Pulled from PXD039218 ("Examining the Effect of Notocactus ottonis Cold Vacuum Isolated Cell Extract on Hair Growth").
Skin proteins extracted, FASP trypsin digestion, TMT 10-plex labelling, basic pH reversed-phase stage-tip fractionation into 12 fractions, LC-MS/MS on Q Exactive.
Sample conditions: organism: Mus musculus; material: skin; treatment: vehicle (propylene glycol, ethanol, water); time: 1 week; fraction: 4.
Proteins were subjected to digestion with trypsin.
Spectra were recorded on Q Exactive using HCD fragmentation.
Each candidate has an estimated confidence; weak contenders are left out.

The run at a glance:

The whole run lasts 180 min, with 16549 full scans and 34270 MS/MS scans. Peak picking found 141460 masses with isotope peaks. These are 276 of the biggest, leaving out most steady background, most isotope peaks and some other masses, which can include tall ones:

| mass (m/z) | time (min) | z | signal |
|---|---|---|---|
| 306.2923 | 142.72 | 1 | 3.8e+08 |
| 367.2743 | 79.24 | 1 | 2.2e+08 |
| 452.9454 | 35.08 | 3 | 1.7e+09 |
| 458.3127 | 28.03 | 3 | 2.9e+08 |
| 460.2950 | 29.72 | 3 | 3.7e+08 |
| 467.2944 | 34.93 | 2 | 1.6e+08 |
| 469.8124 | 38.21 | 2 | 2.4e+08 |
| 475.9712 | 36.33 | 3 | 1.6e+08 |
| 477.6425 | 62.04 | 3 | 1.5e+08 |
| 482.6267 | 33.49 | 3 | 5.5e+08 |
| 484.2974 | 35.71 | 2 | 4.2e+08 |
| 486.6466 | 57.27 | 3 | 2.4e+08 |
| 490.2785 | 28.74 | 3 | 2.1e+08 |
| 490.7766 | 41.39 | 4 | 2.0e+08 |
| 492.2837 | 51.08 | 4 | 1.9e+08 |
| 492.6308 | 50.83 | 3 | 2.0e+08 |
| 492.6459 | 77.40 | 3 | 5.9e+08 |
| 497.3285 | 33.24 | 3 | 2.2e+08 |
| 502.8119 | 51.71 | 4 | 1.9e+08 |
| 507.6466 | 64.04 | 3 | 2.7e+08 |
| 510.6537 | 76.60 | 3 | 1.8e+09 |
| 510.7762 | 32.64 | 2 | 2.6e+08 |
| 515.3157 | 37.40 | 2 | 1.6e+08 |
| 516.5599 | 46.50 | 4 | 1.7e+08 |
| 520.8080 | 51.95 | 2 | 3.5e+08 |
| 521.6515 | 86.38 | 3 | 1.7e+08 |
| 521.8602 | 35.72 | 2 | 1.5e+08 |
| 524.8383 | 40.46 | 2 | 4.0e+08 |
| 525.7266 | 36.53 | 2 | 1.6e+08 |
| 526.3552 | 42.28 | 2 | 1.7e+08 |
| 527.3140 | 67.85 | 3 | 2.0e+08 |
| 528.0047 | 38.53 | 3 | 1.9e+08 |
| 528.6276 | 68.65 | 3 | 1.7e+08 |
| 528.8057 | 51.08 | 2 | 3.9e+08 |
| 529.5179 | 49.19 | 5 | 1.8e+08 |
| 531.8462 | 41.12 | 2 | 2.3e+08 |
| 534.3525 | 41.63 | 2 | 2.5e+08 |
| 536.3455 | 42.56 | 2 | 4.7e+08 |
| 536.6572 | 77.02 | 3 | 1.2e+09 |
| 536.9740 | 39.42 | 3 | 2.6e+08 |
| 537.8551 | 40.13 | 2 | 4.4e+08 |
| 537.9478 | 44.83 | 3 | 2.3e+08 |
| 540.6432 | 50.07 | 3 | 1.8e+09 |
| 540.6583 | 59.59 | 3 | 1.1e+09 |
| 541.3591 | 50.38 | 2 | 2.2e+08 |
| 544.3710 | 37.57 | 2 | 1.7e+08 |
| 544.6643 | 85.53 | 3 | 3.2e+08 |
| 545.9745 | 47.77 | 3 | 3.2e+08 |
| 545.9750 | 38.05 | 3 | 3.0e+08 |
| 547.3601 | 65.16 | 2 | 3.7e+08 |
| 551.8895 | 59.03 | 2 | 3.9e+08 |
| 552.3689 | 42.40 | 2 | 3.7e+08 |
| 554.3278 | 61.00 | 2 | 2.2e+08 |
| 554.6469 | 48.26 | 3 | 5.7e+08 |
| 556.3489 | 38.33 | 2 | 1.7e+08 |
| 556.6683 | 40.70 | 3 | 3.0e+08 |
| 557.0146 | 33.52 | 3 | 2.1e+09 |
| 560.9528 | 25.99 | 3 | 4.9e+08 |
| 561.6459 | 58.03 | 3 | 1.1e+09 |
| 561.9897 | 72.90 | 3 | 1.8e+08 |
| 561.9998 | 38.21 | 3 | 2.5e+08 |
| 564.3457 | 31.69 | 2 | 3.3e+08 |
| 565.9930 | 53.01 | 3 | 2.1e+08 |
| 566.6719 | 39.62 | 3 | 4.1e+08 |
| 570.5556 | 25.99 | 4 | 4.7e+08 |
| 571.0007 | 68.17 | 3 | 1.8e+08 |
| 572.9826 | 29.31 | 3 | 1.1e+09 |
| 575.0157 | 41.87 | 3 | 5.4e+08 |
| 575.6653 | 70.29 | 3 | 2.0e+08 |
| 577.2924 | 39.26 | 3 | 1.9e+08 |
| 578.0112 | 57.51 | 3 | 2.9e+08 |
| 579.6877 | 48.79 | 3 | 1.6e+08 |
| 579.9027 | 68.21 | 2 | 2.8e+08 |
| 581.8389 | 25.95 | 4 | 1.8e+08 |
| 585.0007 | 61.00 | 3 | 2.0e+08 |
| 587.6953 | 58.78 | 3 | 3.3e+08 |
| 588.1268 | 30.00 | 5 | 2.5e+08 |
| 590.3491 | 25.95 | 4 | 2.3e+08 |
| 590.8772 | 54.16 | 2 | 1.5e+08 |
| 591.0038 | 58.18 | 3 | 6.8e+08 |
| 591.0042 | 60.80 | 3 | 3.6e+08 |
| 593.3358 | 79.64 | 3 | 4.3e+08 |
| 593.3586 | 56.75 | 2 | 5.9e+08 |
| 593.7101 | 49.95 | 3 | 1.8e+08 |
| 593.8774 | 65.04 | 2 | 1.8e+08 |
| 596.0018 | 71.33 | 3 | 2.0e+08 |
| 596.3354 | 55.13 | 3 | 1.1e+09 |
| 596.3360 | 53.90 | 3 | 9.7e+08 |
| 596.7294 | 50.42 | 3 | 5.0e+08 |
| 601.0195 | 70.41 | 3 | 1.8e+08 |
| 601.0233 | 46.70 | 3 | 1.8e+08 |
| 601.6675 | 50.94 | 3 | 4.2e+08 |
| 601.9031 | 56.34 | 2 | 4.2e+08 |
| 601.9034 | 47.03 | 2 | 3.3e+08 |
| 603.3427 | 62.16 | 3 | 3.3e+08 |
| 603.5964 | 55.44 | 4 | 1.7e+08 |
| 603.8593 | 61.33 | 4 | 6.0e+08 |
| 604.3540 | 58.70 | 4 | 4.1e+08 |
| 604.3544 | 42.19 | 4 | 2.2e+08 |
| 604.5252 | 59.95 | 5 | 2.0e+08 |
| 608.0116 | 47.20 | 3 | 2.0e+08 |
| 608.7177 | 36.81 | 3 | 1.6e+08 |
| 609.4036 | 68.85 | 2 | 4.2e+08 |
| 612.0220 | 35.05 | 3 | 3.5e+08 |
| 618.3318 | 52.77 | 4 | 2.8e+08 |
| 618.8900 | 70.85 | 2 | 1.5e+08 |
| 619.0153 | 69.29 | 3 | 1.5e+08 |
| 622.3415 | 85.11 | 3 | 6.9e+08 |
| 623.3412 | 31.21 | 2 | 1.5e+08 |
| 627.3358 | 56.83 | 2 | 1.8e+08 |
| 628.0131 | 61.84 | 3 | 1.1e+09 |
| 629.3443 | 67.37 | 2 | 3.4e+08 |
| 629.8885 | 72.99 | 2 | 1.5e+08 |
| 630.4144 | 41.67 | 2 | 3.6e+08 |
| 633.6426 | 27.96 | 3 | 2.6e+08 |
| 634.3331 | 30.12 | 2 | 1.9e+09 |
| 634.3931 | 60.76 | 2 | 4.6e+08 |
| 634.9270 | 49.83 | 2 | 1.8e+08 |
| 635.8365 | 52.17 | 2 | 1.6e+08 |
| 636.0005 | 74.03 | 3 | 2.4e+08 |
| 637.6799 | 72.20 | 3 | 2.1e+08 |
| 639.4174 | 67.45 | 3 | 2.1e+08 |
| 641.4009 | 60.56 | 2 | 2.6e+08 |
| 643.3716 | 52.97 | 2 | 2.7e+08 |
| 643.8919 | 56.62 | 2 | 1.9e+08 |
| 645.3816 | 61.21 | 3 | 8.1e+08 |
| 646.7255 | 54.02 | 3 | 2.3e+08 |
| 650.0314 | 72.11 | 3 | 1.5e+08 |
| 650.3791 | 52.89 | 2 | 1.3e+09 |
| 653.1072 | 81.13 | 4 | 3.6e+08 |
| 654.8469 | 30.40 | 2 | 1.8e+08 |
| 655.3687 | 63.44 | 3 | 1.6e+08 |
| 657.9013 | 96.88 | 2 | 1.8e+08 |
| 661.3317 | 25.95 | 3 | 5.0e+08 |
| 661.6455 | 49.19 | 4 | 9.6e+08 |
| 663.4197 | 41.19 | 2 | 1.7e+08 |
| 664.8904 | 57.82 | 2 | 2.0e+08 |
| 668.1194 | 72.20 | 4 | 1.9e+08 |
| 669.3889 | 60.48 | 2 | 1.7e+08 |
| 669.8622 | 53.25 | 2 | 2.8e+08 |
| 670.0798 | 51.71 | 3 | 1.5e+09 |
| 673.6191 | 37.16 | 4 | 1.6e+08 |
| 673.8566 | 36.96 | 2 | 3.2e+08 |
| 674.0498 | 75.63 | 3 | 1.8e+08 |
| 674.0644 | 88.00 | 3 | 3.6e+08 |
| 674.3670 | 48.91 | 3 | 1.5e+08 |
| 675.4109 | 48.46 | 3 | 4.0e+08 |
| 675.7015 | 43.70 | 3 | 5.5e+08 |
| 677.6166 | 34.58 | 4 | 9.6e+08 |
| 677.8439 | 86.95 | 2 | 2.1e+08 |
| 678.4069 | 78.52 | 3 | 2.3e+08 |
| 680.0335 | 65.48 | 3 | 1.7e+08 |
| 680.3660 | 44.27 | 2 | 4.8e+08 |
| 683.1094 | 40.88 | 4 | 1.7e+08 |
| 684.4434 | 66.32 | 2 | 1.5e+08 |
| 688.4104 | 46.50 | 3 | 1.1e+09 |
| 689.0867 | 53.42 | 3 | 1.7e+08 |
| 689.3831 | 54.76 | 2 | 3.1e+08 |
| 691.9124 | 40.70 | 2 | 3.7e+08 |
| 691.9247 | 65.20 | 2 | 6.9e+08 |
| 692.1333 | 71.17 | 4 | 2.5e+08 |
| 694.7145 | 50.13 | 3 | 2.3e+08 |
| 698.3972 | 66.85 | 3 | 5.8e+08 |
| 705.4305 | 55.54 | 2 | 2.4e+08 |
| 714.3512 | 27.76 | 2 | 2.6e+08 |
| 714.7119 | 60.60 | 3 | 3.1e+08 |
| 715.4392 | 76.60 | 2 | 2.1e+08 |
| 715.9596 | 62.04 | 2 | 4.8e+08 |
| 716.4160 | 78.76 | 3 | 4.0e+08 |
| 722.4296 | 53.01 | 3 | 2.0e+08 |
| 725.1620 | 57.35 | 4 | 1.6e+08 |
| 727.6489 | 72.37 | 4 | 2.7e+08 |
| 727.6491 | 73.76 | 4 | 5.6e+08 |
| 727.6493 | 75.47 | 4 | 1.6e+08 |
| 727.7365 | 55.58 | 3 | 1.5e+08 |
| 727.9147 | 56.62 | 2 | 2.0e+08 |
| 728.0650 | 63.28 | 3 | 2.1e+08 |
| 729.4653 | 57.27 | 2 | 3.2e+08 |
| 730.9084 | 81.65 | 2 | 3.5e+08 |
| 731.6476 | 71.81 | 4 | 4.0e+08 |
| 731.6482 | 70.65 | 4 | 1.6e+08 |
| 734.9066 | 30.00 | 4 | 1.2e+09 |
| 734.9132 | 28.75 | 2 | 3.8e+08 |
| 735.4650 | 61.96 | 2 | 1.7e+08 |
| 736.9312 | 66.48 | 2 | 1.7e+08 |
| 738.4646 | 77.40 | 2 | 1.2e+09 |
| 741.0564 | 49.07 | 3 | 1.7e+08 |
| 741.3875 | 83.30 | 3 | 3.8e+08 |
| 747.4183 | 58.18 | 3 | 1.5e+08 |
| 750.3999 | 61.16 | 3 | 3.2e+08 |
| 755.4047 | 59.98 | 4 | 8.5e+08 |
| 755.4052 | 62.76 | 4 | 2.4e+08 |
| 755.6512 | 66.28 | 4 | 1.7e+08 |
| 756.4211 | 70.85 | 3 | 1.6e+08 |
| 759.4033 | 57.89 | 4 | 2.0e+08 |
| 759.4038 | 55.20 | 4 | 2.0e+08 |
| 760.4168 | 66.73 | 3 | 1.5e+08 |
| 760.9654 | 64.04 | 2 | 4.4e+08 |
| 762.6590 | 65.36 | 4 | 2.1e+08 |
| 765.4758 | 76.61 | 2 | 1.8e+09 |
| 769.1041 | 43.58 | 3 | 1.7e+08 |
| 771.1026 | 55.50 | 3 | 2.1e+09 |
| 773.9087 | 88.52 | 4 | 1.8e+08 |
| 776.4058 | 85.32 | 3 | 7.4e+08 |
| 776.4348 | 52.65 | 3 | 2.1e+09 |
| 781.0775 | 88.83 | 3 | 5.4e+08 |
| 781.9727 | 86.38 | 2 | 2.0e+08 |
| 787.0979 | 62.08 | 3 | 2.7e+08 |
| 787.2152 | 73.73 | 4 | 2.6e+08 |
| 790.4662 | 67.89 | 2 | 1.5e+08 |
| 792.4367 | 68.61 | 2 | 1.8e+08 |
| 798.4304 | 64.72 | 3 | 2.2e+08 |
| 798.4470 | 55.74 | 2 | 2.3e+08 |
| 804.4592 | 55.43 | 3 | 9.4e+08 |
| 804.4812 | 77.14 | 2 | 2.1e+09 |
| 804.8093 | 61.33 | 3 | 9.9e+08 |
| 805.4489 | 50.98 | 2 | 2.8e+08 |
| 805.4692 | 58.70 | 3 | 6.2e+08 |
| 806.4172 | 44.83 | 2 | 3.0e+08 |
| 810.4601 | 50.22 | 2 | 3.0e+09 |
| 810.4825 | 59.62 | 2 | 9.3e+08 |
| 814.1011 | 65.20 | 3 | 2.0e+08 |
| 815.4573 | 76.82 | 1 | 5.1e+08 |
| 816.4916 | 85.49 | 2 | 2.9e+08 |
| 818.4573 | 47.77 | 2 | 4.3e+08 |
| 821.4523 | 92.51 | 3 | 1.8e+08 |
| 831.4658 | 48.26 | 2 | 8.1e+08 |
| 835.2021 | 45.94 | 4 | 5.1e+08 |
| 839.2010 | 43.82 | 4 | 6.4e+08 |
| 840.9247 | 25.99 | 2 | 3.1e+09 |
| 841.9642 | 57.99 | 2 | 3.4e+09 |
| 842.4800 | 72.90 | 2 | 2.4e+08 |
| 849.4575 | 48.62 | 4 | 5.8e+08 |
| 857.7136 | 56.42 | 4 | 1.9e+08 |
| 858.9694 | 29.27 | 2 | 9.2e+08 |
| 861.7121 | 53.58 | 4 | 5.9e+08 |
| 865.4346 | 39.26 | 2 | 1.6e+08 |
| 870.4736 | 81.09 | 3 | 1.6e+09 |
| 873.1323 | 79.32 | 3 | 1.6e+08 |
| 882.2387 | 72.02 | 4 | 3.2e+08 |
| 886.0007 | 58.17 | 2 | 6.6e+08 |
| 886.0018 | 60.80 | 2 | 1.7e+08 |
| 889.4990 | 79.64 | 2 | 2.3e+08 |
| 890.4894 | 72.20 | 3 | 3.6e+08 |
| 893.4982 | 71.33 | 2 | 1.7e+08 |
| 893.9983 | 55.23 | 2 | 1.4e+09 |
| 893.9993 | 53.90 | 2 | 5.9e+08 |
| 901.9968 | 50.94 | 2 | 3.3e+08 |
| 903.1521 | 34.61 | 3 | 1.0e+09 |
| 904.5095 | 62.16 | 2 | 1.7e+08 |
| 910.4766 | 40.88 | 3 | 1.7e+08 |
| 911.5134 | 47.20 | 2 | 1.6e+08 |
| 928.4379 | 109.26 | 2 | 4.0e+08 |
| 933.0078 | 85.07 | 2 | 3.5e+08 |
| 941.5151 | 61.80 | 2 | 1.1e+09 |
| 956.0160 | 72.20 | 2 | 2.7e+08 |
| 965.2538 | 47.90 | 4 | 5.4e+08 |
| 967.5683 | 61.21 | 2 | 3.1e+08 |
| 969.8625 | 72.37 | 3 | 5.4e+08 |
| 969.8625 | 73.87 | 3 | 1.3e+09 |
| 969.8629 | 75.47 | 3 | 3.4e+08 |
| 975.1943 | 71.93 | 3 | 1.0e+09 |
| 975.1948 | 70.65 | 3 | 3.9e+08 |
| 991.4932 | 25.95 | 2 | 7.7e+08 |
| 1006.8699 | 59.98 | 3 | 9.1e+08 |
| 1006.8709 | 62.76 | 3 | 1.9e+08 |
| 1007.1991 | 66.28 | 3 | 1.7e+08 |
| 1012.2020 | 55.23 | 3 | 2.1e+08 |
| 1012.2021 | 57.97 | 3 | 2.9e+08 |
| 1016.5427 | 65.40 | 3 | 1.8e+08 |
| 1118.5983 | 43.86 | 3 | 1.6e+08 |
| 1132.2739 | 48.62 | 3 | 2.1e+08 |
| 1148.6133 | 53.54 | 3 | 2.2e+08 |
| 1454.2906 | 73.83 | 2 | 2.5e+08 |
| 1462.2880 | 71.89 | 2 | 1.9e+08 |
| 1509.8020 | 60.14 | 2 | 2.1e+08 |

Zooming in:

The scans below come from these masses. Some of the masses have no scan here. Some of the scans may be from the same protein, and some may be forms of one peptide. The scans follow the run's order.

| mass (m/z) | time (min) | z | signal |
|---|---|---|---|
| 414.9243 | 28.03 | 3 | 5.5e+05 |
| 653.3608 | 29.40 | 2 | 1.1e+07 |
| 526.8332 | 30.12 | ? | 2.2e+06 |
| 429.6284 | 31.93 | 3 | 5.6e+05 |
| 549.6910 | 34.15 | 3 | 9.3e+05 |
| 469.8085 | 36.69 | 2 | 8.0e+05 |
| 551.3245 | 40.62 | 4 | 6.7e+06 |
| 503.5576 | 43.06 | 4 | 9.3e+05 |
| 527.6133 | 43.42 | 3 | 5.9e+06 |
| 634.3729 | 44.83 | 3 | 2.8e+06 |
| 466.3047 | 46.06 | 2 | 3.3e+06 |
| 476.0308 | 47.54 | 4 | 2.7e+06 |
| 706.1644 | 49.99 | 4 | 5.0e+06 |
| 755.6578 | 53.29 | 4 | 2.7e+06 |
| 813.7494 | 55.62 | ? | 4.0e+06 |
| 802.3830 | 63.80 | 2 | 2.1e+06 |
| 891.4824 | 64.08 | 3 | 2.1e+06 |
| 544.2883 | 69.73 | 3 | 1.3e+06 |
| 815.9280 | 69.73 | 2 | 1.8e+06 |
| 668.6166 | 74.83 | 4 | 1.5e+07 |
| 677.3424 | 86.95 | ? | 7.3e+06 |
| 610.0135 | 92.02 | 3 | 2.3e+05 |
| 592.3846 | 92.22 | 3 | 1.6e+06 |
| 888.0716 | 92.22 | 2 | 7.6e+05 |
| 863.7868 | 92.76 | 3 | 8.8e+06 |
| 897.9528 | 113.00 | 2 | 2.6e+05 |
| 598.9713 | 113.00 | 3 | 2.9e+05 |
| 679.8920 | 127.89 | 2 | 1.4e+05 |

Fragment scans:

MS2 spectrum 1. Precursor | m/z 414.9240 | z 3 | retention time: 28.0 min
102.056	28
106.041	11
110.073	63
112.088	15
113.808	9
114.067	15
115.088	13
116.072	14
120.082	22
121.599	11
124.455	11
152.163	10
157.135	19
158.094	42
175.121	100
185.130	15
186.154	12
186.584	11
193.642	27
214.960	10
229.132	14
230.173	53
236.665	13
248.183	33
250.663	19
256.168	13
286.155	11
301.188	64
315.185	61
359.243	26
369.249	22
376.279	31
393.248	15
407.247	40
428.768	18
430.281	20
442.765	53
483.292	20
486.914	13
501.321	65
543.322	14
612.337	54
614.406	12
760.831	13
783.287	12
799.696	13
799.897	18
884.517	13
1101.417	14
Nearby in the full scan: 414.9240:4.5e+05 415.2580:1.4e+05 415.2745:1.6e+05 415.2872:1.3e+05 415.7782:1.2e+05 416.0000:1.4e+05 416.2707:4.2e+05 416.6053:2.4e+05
Proposed sequence: (+229.16)-RNELAALAR (prob. 0.99)
Source protein: Podocan (Podn, Q7TQ62, Mus musculus)
Peak identities: 175.121 y1, 501.321 y5, 315.185 b3++, 612.337 b3-NH3, 230.173 cleaved tag, 442.765 b6++, 158.094 y1-NH3, 407.247 b5++, 102.056 Imm-E, 193.642 b1++, 359.243 y3, 430.281 y4, 483.292 b2-NH3, 250.663 b2++, 157.135 LA-CO internal, 112.088 Imm-R-NH3, 185.130 LA internal, 229.132 y2-NH3, 256.168 LAA internal, 884.517 b6, 614.406 y6

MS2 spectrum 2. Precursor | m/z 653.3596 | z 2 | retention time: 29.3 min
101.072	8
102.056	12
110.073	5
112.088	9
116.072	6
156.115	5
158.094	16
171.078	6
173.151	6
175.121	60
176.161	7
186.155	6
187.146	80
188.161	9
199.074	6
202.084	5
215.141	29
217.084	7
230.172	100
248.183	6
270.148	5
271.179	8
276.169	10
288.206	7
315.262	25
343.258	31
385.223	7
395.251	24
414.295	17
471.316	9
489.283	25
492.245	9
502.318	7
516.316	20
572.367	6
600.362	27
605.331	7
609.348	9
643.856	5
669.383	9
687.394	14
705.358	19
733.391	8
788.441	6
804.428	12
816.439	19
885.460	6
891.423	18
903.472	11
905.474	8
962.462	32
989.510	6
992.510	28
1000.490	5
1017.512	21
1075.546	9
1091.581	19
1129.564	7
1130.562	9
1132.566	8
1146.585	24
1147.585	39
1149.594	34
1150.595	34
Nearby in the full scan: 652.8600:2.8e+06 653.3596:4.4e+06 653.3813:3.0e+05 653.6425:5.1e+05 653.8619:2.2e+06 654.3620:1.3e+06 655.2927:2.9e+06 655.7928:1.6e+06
Proposed sequence: (+229.16)-LAGESESNLR picked at isotope +1 (prob. 0.50); else (+229.16)-LAWSESVER (prob. 0.35)
Source protein: Transitional endoplasmic reticulum ATPase (Vcp, Q01853, Mus musculus), if the peptide is right
Peak identities (top candidate): 230.172 cleaved tag, 175.121 y1, 962.462 y9, 343.258 b1, 600.362 b4, 315.262 a1, 489.283 y4, 1017.512 b8, 816.439 b6, 705.358 y6, 891.423 y8, 414.295 b2, 158.094 y1-NH3, 687.394 b5, 102.056 Imm-E, 903.472 b7, 471.316 b3, 669.383 b5-H2O, 112.088 Imm-R-NH3, 271.179 y2-NH3, 288.206 y2, 385.223 y3-NH3, 788.441 a6, 572.367 a4, 885.460 b7-H2O, 643.856 precursor-H2O++, 1000.490 b8-NH3

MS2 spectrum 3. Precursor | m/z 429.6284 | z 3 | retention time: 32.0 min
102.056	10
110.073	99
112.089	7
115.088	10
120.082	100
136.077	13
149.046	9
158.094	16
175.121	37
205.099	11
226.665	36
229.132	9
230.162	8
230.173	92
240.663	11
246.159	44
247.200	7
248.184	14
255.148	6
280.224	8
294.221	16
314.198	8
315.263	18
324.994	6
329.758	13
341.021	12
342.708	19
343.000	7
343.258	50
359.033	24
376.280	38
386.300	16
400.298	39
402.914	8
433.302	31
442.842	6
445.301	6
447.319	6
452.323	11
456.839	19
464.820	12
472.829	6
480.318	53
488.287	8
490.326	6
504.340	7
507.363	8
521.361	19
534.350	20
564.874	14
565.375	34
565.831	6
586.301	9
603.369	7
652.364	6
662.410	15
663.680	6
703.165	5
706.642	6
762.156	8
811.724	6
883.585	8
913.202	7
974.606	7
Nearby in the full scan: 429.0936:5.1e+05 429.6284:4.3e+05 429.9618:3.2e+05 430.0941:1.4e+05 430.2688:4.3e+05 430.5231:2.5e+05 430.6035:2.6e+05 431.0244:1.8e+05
Proposed sequence: (+229.16)-K(+229.16)VLLEAR (prob. 0.75)
Source protein: Collagen alpha-1(XVIII) chain (Col18a1, P39061, Mus musculus) (or a close relative), if the peptide is right
Peak identities: 230.173 cleaved tag, 246.159 y2, 400.298 b3++, 175.121 y1, 521.361 b5++, 456.839 b4++, 294.221 b1++, 158.094 y1-NH3, 102.056 Imm-E, 229.132 y2-NH3, 488.287 y4, 112.089 Imm-R-NH3

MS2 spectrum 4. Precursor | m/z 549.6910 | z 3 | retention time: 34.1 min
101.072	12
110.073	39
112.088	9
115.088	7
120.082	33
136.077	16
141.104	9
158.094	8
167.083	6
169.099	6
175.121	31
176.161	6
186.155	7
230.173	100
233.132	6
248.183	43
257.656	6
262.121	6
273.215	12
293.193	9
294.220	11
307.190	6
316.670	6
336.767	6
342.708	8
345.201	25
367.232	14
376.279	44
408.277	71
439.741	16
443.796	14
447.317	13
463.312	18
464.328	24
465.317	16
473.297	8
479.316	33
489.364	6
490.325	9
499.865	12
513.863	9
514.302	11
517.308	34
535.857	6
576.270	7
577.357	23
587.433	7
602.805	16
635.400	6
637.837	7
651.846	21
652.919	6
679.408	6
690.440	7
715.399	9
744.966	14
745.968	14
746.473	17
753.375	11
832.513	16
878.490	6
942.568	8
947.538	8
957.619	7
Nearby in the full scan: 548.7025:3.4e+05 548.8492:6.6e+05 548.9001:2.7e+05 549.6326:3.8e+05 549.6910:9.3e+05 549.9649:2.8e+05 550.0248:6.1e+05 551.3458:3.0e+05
Proposed sequence: (+229.16)-K(+229.16)IDAAISNK(+229.16) (prob. 0.99)
Source protein: Stromelysin-1 (Mmp3, P28862, Mus musculus)
Peak identities: 230.173 cleaved tag, 408.277 b3++, 376.279 y1, 479.316 b5++, 577.357 y3, 832.513 y6, 443.796 b4++, 294.220 b1++, 490.325 y2, 947.538 y7, 473.297 y2-NH3, 957.619 b5, 587.433 b1, 690.440 y4, 535.857 b6++

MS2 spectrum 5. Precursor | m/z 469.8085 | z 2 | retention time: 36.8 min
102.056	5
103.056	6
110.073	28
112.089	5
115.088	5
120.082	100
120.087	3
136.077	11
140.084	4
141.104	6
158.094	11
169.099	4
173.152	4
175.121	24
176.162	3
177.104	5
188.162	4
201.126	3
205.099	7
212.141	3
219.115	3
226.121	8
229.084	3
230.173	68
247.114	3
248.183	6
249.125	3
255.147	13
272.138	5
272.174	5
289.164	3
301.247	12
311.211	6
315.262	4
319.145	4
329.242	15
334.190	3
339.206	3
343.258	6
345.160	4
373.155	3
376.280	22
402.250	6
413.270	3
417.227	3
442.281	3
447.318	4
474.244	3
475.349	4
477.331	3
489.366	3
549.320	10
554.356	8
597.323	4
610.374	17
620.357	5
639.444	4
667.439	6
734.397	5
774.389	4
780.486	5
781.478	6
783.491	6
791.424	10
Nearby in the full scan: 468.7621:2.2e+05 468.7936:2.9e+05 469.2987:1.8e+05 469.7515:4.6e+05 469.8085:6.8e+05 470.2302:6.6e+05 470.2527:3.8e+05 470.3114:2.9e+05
Proposed sequence: (+229.16)-VPAGLPR (prob. 0.98)
Source protein: Podocan (Podn, Q7TQ62, Mus musculus)
Peak identities: 230.173 cleaved tag, 175.121 y1, 610.374 y6, 329.242 b1, 255.147 y2-NH3, 301.247 a1, 158.094 y1-NH3, 554.356 b4, 226.121 PAG internal, 667.439 b5, 272.174 y2, 112.089 Imm-R-NH3, 639.444 a5, 339.206 PAGL internal, 442.281 y4

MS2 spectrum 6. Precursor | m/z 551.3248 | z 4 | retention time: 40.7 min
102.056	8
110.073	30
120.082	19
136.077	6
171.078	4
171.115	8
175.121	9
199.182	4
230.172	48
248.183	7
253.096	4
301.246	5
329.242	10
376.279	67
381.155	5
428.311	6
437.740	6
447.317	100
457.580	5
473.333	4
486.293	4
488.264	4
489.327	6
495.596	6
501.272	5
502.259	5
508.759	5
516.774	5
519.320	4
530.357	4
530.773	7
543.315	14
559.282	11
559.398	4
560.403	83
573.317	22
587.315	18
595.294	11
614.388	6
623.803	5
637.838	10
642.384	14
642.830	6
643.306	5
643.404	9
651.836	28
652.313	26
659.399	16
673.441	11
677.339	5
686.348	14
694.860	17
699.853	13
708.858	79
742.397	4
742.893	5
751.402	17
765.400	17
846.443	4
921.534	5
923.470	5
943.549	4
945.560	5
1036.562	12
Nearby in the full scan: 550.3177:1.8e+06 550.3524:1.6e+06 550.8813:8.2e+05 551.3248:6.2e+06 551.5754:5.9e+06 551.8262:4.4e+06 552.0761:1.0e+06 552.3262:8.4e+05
Proposed sequence: LGETYK(+229.16)DHENIIIAK(+229.16) (prob. 0.99)
Source protein: Protein disulfide-isomerase (P4hb, P09103, Mus musculus)
Peak identities: 447.317 y2, 560.403 y3, 708.858 b10++, 376.279 y1, 230.172 cleaved tag, 110.073 Imm-H, 651.836 b9++, 587.315 b8++, 765.400 b11++, 699.853 b10-H2O++, 1036.562 b7, 171.115 b2, 102.056 Imm-E, 136.077 Imm-Y, 642.830 b9-H2O++, 381.155 HEN internal, 921.534 b6, 943.549 y12-NH3++, 253.096 DH internal

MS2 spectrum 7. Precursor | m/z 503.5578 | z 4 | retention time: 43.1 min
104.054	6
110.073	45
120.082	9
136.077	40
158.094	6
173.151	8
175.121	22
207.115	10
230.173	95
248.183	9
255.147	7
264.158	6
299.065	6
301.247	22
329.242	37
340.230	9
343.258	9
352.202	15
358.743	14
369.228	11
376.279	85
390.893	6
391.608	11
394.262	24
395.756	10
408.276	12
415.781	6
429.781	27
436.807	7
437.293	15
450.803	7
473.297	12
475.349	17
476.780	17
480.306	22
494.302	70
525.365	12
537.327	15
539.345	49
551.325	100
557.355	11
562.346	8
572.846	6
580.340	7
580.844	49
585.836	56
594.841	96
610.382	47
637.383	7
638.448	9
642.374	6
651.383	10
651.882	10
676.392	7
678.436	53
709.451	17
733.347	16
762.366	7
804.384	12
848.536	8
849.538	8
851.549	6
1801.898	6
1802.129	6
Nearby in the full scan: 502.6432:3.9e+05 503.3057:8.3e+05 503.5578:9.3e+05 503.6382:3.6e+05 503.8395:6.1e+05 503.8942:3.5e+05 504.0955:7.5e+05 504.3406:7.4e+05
Proposed sequence: (+229.16)-K(+229.16)EAAENSLVAYK(+229.16) picked at isotope +1 (prob. 0.99)
Source protein: 14-3-3 protein epsilon (Ywhae, P62259, Mus musculus)
Peak identities: 551.325 b6++, 594.841 b7++, 230.173 cleaved tag, 376.279 y1, 494.302 b5++, 585.836 b7-H2O++, 539.345 y2, 610.382 y3, 136.077 Imm-Y, 429.781 b4++, 394.262 b3++, 709.451 y4, 358.743 b2++, 651.882 b8++ iso1, 651.383 b8++, 642.374 b8-H2O++

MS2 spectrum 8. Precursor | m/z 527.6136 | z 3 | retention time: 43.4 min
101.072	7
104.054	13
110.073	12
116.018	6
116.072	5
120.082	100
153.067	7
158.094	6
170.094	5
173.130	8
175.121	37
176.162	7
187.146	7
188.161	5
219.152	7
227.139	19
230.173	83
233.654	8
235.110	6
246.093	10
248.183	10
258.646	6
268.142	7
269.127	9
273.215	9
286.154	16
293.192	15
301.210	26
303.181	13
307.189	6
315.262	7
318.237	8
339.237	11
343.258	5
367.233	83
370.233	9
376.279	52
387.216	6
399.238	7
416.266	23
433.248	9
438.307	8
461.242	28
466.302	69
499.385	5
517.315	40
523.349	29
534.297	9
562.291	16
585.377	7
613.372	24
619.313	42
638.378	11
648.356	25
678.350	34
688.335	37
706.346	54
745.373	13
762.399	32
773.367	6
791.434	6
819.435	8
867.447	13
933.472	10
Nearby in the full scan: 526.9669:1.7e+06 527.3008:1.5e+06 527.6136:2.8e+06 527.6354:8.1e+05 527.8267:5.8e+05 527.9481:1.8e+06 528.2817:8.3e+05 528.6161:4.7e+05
Proposed sequence: (+229.16)-AC(+57.02)TGSLNMTLQR (prob. 0.99)
Source protein: PDZ and LIM domain protein 5 (Pdlim5, Q8CI51, Mus musculus)
Peak identities: 230.173 cleaved tag, 706.346 b5, 619.313 b4, 517.315 y4, 688.335 b5-H2O, 175.121 y1, 678.350 a5, 762.399 y6, 461.242 b2, 301.210 b1, 648.356 y5, 416.266 y3, 286.154 y2-NH3, 562.291 b3, 745.373 y6-NH3, 104.054 Imm-M, 303.181 y2, 933.472 b7, 534.297 a3, 273.215 a1, 433.248 a2, 819.435 b6, 399.238 y3-NH3, 101.072 Imm-Q, 158.094 y1-NH3, 791.434 a6

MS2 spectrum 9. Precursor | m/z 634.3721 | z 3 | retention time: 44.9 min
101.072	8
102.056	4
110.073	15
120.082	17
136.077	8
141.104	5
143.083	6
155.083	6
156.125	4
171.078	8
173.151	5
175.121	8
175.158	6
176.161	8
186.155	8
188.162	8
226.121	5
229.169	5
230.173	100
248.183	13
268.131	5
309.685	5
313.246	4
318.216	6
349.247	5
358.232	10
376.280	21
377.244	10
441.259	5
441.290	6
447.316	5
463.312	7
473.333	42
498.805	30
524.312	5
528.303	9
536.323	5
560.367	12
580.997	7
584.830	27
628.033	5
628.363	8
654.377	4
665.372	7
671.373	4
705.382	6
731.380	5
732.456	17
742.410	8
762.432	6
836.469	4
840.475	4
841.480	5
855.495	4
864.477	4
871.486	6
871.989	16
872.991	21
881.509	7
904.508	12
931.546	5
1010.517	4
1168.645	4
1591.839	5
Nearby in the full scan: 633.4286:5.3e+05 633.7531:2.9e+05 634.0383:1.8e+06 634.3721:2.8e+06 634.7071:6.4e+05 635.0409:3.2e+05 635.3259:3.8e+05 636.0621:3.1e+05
Proposed sequence: (+229.16)-FFK(+229.16)N(+0.98)GDTASPK(+229.16) picked at isotope +1 (prob. 0.90)
Source protein: Protein disulfide-isomerase (P4hb, P09103, Mus musculus)
Peak identities: 230.173 cleaved tag, 473.333 y2, 498.805 b4++, 584.830 b6++, 376.280 y1, 120.082 Imm-F, 732.456 y5, 560.367 y3, 904.508 y7, 377.244 b1, 628.363 precursor-NH3+++, 441.290 b3++, 762.432 y10++, 705.382 b9-H2O++, 349.247 a1, 524.312 b2, 628.033 precursor-H2O+++, 1168.645 b6

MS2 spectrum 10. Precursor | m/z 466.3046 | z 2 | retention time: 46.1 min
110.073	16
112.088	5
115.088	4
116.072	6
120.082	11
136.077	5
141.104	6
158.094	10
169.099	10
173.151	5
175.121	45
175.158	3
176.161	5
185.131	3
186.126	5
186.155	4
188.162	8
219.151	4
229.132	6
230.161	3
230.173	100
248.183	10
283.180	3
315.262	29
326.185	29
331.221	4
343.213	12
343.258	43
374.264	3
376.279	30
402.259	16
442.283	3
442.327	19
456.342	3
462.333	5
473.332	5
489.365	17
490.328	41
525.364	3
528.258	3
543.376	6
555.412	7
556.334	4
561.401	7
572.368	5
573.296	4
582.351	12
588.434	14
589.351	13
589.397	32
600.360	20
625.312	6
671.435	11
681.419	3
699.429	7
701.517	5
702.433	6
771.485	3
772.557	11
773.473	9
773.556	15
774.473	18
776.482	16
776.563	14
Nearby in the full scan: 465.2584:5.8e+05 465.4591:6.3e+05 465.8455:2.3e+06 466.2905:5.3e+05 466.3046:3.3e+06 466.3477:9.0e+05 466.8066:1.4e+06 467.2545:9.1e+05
Proposed sequence: not identified

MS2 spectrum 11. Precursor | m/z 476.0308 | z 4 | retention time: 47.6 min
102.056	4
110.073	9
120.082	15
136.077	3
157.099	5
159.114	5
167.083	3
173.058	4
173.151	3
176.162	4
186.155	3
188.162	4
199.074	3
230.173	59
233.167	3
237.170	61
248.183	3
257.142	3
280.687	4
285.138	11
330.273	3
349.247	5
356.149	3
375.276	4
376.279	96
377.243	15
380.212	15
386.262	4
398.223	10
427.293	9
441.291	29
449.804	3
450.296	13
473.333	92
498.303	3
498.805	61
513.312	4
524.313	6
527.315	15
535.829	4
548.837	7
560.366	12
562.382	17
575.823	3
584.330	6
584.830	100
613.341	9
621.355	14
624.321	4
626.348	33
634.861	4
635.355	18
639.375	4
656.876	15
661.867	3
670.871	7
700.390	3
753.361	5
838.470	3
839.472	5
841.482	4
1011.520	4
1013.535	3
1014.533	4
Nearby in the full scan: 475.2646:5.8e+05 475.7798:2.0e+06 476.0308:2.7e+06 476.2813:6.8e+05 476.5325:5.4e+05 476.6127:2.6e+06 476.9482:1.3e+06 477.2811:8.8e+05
Proposed sequence: (+229.16)-FFK(+229.16)N(+0.98)GDTASPK(+229.16) picked at isotope +1 (prob. 0.90)
Source protein: Protein disulfide-isomerase (P4hb, P09103, Mus musculus)
Peak identities: 584.830 b6++, 376.279 y1, 473.333 y2, 498.805 b4++, 237.170 y2++, 230.173 cleaved tag, 626.348 b7-H2O++, 441.291 b3++, 635.355 b7++, 377.243 b1, 120.082 Imm-F, 527.315 b5++, 560.366 y3, 670.871 b8++, 524.313 b2, 349.247 a1, 280.687 y3++, 173.058 N(+0.98)G internal, 661.867 b8-H2O++, 575.823 b6-H2O++

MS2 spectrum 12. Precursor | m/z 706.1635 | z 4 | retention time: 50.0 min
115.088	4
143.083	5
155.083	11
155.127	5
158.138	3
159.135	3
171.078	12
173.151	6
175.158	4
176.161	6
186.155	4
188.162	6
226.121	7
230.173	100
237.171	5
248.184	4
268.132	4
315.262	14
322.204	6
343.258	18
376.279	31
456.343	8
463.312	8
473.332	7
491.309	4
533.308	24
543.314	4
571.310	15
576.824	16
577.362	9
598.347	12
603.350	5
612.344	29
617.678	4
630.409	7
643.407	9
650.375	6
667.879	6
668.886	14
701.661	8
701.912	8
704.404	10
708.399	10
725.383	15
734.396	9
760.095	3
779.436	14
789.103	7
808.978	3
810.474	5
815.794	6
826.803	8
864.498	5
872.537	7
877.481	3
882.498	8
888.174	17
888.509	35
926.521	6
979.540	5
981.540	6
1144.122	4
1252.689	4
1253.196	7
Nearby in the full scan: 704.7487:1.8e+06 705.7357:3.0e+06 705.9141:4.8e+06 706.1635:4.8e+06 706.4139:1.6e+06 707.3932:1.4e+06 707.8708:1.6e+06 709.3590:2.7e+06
Proposed sequence: (+229.16)-IISSIEQK(+229.16)EENK(+229.16)GGEDK(+229.16) picked at isotope +1 (prob. 0.60); else (+229.16)-IISSIEQ(+0.98)K(+229.16)EENK(+229.16)GGEDK(+229.16) (prob. 0.25); else (+229.16)-IISSIEQK(+229.16)EEN(+0.98)K(+229.16)GGEDK(+229.16) (prob. 0.05)
Source protein: 14-3-3 protein epsilon (Ywhae, P62259, Mus musculus)
Peak identities (top candidate): 230.173 cleaved tag, 376.279 y1, 343.258 b1, 315.262 a1, 734.396 y5, 826.803 y16+++, 701.661 precursor-NH3++++, 456.343 b2, 701.912 precursor-NH3++++ iso1, 789.103 y15+++, 872.537 b6, 630.409 b4, 815.794 b16+++, 667.879 y8++, 650.375 y11+++, 603.350 y7++, 491.309 y2, 760.095 y14+++

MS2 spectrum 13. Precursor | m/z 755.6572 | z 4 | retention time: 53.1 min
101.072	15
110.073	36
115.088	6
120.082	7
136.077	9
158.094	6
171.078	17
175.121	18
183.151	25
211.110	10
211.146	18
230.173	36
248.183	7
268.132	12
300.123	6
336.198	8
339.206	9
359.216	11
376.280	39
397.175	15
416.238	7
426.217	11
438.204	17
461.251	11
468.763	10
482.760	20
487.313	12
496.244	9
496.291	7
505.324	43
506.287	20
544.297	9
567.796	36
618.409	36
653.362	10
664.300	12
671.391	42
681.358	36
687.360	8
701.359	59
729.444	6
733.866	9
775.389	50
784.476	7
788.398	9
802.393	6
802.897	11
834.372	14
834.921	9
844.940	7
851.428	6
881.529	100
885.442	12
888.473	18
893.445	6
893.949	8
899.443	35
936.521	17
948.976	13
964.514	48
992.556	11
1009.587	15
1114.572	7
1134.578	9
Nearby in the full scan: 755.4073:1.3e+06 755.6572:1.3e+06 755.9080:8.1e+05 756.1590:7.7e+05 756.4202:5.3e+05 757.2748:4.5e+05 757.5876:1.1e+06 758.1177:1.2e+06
Proposed sequence: (+229.16)-EFPGDLPEHTNHLSLQNNQLEK(+229.16) picked at isotope +1 (prob. 0.90)
Source protein: Podocan (Podn, Q7TQ62, Mus musculus)
Peak identities: 775.389 b5, 505.324 y2, 376.280 y1, 230.173 cleaved tag, 618.409 y3, 110.073 Imm-H, 506.287 b2, 888.473 b6, 101.072 Imm-Q, 487.313 y2-H2O, 802.897 b12++ iso1, 359.216 b1, 733.866 b11++, 893.949 b14-NH3++, 120.082 Imm-F, 1114.572 b8, 893.445 b14-H2O++, 729.444 y4-NH3, 802.393 b12++

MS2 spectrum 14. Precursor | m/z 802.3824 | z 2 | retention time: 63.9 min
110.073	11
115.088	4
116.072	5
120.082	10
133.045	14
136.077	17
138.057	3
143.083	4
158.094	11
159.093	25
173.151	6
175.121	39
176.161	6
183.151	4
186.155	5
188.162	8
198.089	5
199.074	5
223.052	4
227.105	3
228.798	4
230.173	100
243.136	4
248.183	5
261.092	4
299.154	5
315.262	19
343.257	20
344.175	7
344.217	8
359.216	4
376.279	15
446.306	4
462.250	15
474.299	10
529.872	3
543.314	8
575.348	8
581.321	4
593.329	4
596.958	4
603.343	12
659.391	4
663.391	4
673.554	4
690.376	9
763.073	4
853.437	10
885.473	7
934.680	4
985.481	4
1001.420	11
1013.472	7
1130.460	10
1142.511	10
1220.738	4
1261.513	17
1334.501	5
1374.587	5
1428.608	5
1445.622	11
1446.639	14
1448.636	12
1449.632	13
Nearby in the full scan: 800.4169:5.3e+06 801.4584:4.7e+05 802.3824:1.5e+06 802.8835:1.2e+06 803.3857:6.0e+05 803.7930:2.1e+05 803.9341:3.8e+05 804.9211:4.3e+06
Proposed sequence: (+229.16)-LMESYC(+57.02)ETWR (prob. 0.99)
Source protein: Collagen alpha-1(XVIII) chain (Col18a1, P39061, Mus musculus)
Peak identities: 230.173 cleaved tag, 175.121 y1, 159.093 Imm-W, 343.257 b1, 315.262 a1, 136.077 Imm-Y, 1261.513 y9, 462.250 y3, 133.045 Imm-C(cam), 603.343 b3, 158.094 y1-NH3, 1001.420 y7, 853.437 b5, 474.299 b2, 1142.511 b7, 1130.460 y8, 690.376 b4, 575.348 a3, 1013.472 b6, 344.175 y2-NH3, 985.481 a6, 446.306 a2, 261.092 ME internal

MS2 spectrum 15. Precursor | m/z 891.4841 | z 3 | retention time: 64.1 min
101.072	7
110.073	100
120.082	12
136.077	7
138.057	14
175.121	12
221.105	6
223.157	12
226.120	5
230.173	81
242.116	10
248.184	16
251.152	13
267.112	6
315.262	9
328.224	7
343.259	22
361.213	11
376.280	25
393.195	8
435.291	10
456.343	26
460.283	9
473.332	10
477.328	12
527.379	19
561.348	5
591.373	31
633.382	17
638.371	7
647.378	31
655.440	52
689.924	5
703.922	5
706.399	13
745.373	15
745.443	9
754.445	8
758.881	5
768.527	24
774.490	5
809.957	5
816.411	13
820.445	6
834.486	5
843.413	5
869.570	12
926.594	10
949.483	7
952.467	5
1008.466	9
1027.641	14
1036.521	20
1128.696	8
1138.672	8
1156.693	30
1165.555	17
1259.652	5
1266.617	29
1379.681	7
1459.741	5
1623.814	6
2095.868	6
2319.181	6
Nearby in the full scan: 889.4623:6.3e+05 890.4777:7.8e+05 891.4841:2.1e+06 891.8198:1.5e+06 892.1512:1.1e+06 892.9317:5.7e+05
Proposed sequence: (+229.16)-ILAQITGTEHLTESENDNTK(+229.16) (prob. 0.99)
Source protein: PDZ and LIM domain protein 5 (Pdlim5, Q8CI51, Mus musculus)
Peak identities: 110.073 Imm-H, 230.173 cleaved tag, 655.440 b4, 591.373 y3, 647.378 b10++, 1156.693 b9, 1266.617 y9, 456.343 b2, 376.280 y1, 768.527 b5, 343.259 b1, 1036.521 y7, 527.379 b3, 1165.555 y8, 1027.641 b8, 251.152 HL internal, 706.399 y4, 869.570 b6, 477.328 y2, 223.157 HL-CO internal, 926.594 b7, 315.262 a1, 745.443 b12-H2O++, 754.445 b12++, 1128.696 a9, 1138.672 b9-H2O, 638.371 b10-H2O++, 1379.681 y10, 101.072 Imm-Q, 949.483 y6, 267.112 EH internal, 820.445 y5, 703.922 b11++, 758.881 y11++, 809.957 b13-H2O++

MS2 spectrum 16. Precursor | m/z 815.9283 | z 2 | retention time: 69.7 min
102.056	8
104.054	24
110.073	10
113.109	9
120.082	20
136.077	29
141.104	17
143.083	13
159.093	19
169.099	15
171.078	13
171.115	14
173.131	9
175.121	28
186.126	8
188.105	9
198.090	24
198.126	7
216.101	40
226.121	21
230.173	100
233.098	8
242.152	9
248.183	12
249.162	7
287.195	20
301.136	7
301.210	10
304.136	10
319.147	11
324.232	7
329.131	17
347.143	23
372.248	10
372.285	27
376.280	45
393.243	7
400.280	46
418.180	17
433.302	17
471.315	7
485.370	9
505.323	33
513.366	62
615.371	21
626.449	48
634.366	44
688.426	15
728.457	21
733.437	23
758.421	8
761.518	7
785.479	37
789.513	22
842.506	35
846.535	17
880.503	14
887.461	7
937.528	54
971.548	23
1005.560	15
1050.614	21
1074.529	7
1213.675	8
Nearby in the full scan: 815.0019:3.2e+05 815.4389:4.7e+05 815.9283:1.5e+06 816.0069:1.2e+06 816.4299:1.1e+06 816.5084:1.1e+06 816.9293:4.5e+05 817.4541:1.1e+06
Proposed sequence: NTMAYIGFVEEK(+229.16) (prob. 0.99)
Source protein: PDZ and LIM domain protein 5 (Pdlim5, Q8CI51, Mus musculus)
Peak identities: 230.173 cleaved tag, 937.528 y6, 376.280 y1, 634.366 y3, 216.101 b2, 505.323 y2, 136.077 Imm-Y, 198.090 b2-H2O, 104.054 Imm-M, 347.143 b3, 733.437 y4, 1050.614 y7, 120.082 Imm-F, 418.180 b4, 329.131 b3-H2O, 880.503 y5, 319.147 a3, 304.136 TMA internal, 188.105 a2, 1213.675 y8, 102.056 Imm-E

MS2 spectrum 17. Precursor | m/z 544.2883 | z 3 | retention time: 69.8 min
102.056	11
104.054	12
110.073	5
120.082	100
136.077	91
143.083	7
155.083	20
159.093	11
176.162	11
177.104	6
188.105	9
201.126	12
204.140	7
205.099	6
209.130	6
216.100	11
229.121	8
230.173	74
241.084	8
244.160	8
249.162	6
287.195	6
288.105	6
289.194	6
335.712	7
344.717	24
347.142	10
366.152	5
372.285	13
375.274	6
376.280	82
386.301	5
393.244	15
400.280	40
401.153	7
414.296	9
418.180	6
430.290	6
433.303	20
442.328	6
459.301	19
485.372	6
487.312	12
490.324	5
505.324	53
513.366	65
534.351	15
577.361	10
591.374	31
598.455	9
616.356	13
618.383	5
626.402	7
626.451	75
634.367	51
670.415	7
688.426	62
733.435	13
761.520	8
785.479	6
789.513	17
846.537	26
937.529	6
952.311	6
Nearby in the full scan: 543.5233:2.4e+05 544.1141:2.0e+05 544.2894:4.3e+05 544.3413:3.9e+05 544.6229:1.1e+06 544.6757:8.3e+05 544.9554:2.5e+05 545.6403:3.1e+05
The same neutral mass as scan 16, in a different charge state and at about the same time. Shared peaks include scan 16's b2, b3, b4, y1, y2, y3, y4 and y6.
Proposed sequence: NTMAYIGFVEEK(+229.16) (prob. 0.99)
Source protein: PDZ and LIM domain protein 5 (Pdlim5, Q8CI51, Mus musculus)
Peak identities: 120.082 Imm-F, 136.077 Imm-Y, 376.280 y1, 230.173 cleaved tag, 505.324 y2, 634.367 y3, 616.356 y3-H2O, 733.435 y4, 104.054 Imm-M, 487.312 y2-H2O, 102.056 Imm-E, 216.100 b2, 347.142 b3, 188.105 a2, 244.160 y2-H2O++, 401.153 b4-NH3, 418.180 b4, 937.529 y6, 366.152 MAY internal

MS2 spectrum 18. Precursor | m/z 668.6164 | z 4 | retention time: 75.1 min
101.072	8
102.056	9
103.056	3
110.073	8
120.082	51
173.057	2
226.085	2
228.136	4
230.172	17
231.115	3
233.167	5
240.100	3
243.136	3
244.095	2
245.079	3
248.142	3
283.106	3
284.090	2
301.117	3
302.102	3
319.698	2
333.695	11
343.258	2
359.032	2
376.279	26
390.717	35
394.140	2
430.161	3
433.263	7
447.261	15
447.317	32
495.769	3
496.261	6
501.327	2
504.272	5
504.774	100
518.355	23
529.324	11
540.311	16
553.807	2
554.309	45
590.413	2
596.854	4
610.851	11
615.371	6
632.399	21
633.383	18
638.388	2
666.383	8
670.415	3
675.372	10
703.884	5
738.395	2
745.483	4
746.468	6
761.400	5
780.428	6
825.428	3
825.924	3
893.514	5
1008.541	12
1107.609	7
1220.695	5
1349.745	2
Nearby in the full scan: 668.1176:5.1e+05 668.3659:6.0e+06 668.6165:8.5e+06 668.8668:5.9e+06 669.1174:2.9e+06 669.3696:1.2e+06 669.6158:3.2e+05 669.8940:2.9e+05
Proposed sequence: (+229.16)-LGEHNIDVLEGGEQFIDAEK(+229.16) (prob. 0.90)
Source protein: RIKEN cDNA 1810009J06 gene (1810009J06Rik, Q9CPN7, Mus musculus)
Peak identities: 504.774 b7++, 120.082 Imm-F, 554.309 b8++, 390.717 b5++, 376.279 y1, 230.172 cleaved tag, 540.311 y7++, 447.261 b6++, 1008.541 b7, 610.851 b9++, 333.695 b4++, 529.324 b3, 675.372 b10++, 102.056 Imm-E, 666.383 b4, 101.072 Imm-Q, 110.073 Imm-H, 1107.609 b8, 496.261 b7-NH3++, 780.428 b5, 703.884 b11++, 1220.695 b9, 893.514 b6, 228.136 NI internal, 495.769 b7-H2O++, 243.136 LE internal, 343.258 b1, 226.085 EGG-H2O internal, 244.095 EGG internal, 501.327 a3, 638.388 a4, 1349.745 b10

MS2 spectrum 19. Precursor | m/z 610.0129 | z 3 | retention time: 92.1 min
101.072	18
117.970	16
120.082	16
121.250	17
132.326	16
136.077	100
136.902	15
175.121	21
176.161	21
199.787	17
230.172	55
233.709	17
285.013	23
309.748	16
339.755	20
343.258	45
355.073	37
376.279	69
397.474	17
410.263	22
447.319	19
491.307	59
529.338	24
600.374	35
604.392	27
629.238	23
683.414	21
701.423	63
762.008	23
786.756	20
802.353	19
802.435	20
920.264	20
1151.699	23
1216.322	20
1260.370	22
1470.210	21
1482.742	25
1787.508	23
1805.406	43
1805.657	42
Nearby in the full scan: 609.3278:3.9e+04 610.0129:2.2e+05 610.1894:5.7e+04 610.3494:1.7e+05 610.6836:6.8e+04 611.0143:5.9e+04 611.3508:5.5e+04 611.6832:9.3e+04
Proposed sequence: (+229.16)-IWATYQTMLDK(+229.16) (prob. 0.99)
Source protein: Collagen alpha-1(XVIII) chain (Col18a1, P39061, Mus musculus)
Peak identities: 136.077 Imm-Y, 376.279 y1, 701.423 b4, 491.307 y2, 230.172 cleaved tag, 343.258 b1, 600.374 b3, 604.392 y3, 529.338 b2, 683.414 b4-H2O, 101.072 Imm-Q

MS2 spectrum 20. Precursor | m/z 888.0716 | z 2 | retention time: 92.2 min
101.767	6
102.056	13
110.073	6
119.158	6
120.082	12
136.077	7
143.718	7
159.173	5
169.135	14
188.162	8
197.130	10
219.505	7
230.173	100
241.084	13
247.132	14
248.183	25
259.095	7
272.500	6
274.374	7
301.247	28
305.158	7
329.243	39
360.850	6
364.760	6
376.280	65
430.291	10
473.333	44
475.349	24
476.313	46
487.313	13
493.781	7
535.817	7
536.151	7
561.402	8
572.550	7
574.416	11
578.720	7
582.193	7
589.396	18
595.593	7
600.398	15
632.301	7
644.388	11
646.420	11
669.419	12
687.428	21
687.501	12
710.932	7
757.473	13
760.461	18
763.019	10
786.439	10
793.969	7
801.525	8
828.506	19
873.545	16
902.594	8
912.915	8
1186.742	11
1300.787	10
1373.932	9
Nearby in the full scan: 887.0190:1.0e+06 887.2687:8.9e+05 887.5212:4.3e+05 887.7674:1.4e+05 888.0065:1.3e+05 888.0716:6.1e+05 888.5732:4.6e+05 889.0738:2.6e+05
Proposed sequence: (+229.16)-VFIGNLNTLVVK(+229.16) (prob. 0.99)
Source protein: Heterogeneous nuclear ribonucleoproteins C1/C2 (Hnrnpc, Q9Z204, Mus musculus)
Peak identities: 230.173 cleaved tag, 376.280 y1, 476.313 b2, 329.243 b1, 301.247 a1, 475.349 y2, 589.396 b3, 760.461 b5, 873.545 b6, 687.501 y4, 120.082 Imm-F, 1186.742 y9, 574.416 y3, 646.420 b4, 1300.787 b10, 902.594 y6, 561.402 a3

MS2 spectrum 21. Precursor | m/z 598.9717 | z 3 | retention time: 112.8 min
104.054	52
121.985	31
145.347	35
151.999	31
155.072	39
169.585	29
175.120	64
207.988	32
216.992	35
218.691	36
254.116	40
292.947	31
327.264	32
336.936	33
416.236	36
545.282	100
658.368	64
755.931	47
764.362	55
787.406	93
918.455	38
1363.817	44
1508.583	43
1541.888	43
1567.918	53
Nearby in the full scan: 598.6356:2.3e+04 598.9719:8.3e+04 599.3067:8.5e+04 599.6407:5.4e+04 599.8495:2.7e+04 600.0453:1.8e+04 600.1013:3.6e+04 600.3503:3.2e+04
Proposed sequence: (+229.16)-ADEIEMIMTDLER (prob. 0.99)
Source protein: Protein CASP (Cux1, P70403, Mus musculus)
Peak identities: 545.282 b3, 787.406 b5, 175.120 y1, 658.368 b4, 764.362 y6, 104.054 Imm-M, 918.455 b6, 416.236 b2

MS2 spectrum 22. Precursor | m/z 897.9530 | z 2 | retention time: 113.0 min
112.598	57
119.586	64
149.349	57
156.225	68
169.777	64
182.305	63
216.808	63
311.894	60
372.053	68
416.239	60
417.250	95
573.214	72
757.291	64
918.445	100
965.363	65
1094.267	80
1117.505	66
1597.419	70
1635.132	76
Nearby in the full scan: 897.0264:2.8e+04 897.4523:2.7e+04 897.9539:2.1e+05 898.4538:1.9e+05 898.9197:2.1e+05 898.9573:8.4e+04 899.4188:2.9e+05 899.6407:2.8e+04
Proposed sequence: (+229.16)-ADEIEMIMTDLER (prob. 0.90)
Source protein: Protein CASP (Cux1, P70403, Mus musculus)
Peak identities: 918.445 b6, 417.250 y3, 416.239 b2

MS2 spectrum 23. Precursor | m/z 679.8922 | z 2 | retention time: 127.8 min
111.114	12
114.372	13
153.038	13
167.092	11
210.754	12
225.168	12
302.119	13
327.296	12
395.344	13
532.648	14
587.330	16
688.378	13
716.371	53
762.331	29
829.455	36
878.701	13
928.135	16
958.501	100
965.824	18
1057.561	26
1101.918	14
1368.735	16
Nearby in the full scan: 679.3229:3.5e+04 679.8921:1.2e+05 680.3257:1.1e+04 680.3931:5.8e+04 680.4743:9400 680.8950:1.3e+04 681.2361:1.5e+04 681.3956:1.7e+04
Proposed sequence: (+229.16)-DLEELEVILG (prob. 0.99)
Source protein: Regulator of microtubule dynamics protein 3 (Rmdn3, Q3UJU9, Mus musculus)
Peak identities: 958.501 b6, 716.371 b4, 829.455 b5, 1057.561 b7, 587.330 b3, 688.378 a4

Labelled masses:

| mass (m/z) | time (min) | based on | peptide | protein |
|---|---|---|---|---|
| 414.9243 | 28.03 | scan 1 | (+229.16)-RNELAALAR | Podn |
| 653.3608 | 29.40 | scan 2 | (+229.16)-LAGESESNLR picked at isotope +1 (uncertain) | Vcp, if the peptide is right |
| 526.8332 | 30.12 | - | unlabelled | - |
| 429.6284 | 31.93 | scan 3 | (+229.16)-K(+229.16)VLLEAR (uncertain) | Col18a1 (or a close relative), if the peptide is right |
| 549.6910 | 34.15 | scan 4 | (+229.16)-K(+229.16)IDAAISNK(+229.16) | Mmp3 |
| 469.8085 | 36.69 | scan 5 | (+229.16)-VPAGLPR | Podn |
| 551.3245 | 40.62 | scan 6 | LGETYK(+229.16)DHENIIIAK(+229.16) | P4hb |
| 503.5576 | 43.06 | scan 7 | (+229.16)-K(+229.16)EAAENSLVAYK(+229.16) picked at isotope +1 | Ywhae |
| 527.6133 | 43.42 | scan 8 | (+229.16)-AC(+57.02)TGSLNMTLQR | Pdlim5 |
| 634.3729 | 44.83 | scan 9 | (+229.16)-FFK(+229.16)N(+0.98)GDTASPK(+229.16) picked at isotope +1 | P4hb |
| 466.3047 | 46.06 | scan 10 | unlabelled | - |
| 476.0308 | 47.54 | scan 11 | (+229.16)-FFK(+229.16)N(+0.98)GDTASPK(+229.16) picked at isotope +1 | P4hb |
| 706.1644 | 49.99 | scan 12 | (+229.16)-IISSIEQK(+229.16)EENK(+229.16)GGEDK(+229.16) picked at isotope +1 (modification uncertain) | Ywhae |
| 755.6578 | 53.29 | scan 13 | (+229.16)-EFPGDLPEHTNHLSLQNNQLEK(+229.16) picked at isotope +1 | Podn |
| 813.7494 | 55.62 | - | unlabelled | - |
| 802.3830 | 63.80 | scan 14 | (+229.16)-LMESYC(+57.02)ETWR | Col18a1 |
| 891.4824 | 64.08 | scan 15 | (+229.16)-ILAQITGTEHLTESENDNTK(+229.16) | Pdlim5 |
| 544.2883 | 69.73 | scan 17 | NTMAYIGFVEEK(+229.16) | Pdlim5 |
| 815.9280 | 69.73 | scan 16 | NTMAYIGFVEEK(+229.16) | Pdlim5 |
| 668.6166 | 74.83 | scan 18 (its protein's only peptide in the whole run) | (+229.16)-LGEHNIDVLEGGEQFIDAEK(+229.16) | RIKEN cDNA 1810009J06 gene (Q9CPN7) (rests on one peptide) |
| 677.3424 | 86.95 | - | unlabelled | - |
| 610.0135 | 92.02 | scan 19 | (+229.16)-IWATYQTMLDK(+229.16) | Col18a1 |
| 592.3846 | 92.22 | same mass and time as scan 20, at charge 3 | (+229.16)-VFIGNLNTLVVK(+229.16) | Hnrnpc |
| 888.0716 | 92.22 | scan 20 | (+229.16)-VFIGNLNTLVVK(+229.16) | Hnrnpc |
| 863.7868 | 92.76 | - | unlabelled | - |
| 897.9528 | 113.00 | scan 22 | (+229.16)-ADEIEMIMTDLER | Cux1 |
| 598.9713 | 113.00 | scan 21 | (+229.16)-ADEIEMIMTDLER | Cux1 |
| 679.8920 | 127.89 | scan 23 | (+229.16)-DLEELEVILG | Rmdn3 |

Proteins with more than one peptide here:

- Scans 1, 5 and 13: 3 peptides of Podocan (Podn, Q7TQ62, Mus musculus). These scans cover residues 90-111, 304-310 and 461-469 of its 611 residues.
- Scans 6, 9 and 11: 2 peptides of Protein disulfide-isomerase (P4hb, P09103, Mus musculus). These scans cover residues 106-116 and 412-426 of its 509 residues.
- Scans 7 and 12: 2 peptides of 14-3-3 protein epsilon (Ywhae, P62259, Mus musculus). These scans cover residues 62-78 and 142-153 of its 255 residues.
- Scans 8, 15, 16 and 17: 3 peptides of PDZ and LIM domain protein 5 (Pdlim5, Q8CI51, Mus musculus). These scans cover residues 72-83, 285-304 and 446-457 of its 591 residues.
- Scans 14 and 19: 2 peptides of Collagen alpha-1(XVIII) chain (Col18a1, P39061, Mus musculus). These scans cover residues 1465-1475 and 1720-1729 of its 1774 residues. Scan 3 may belong here too.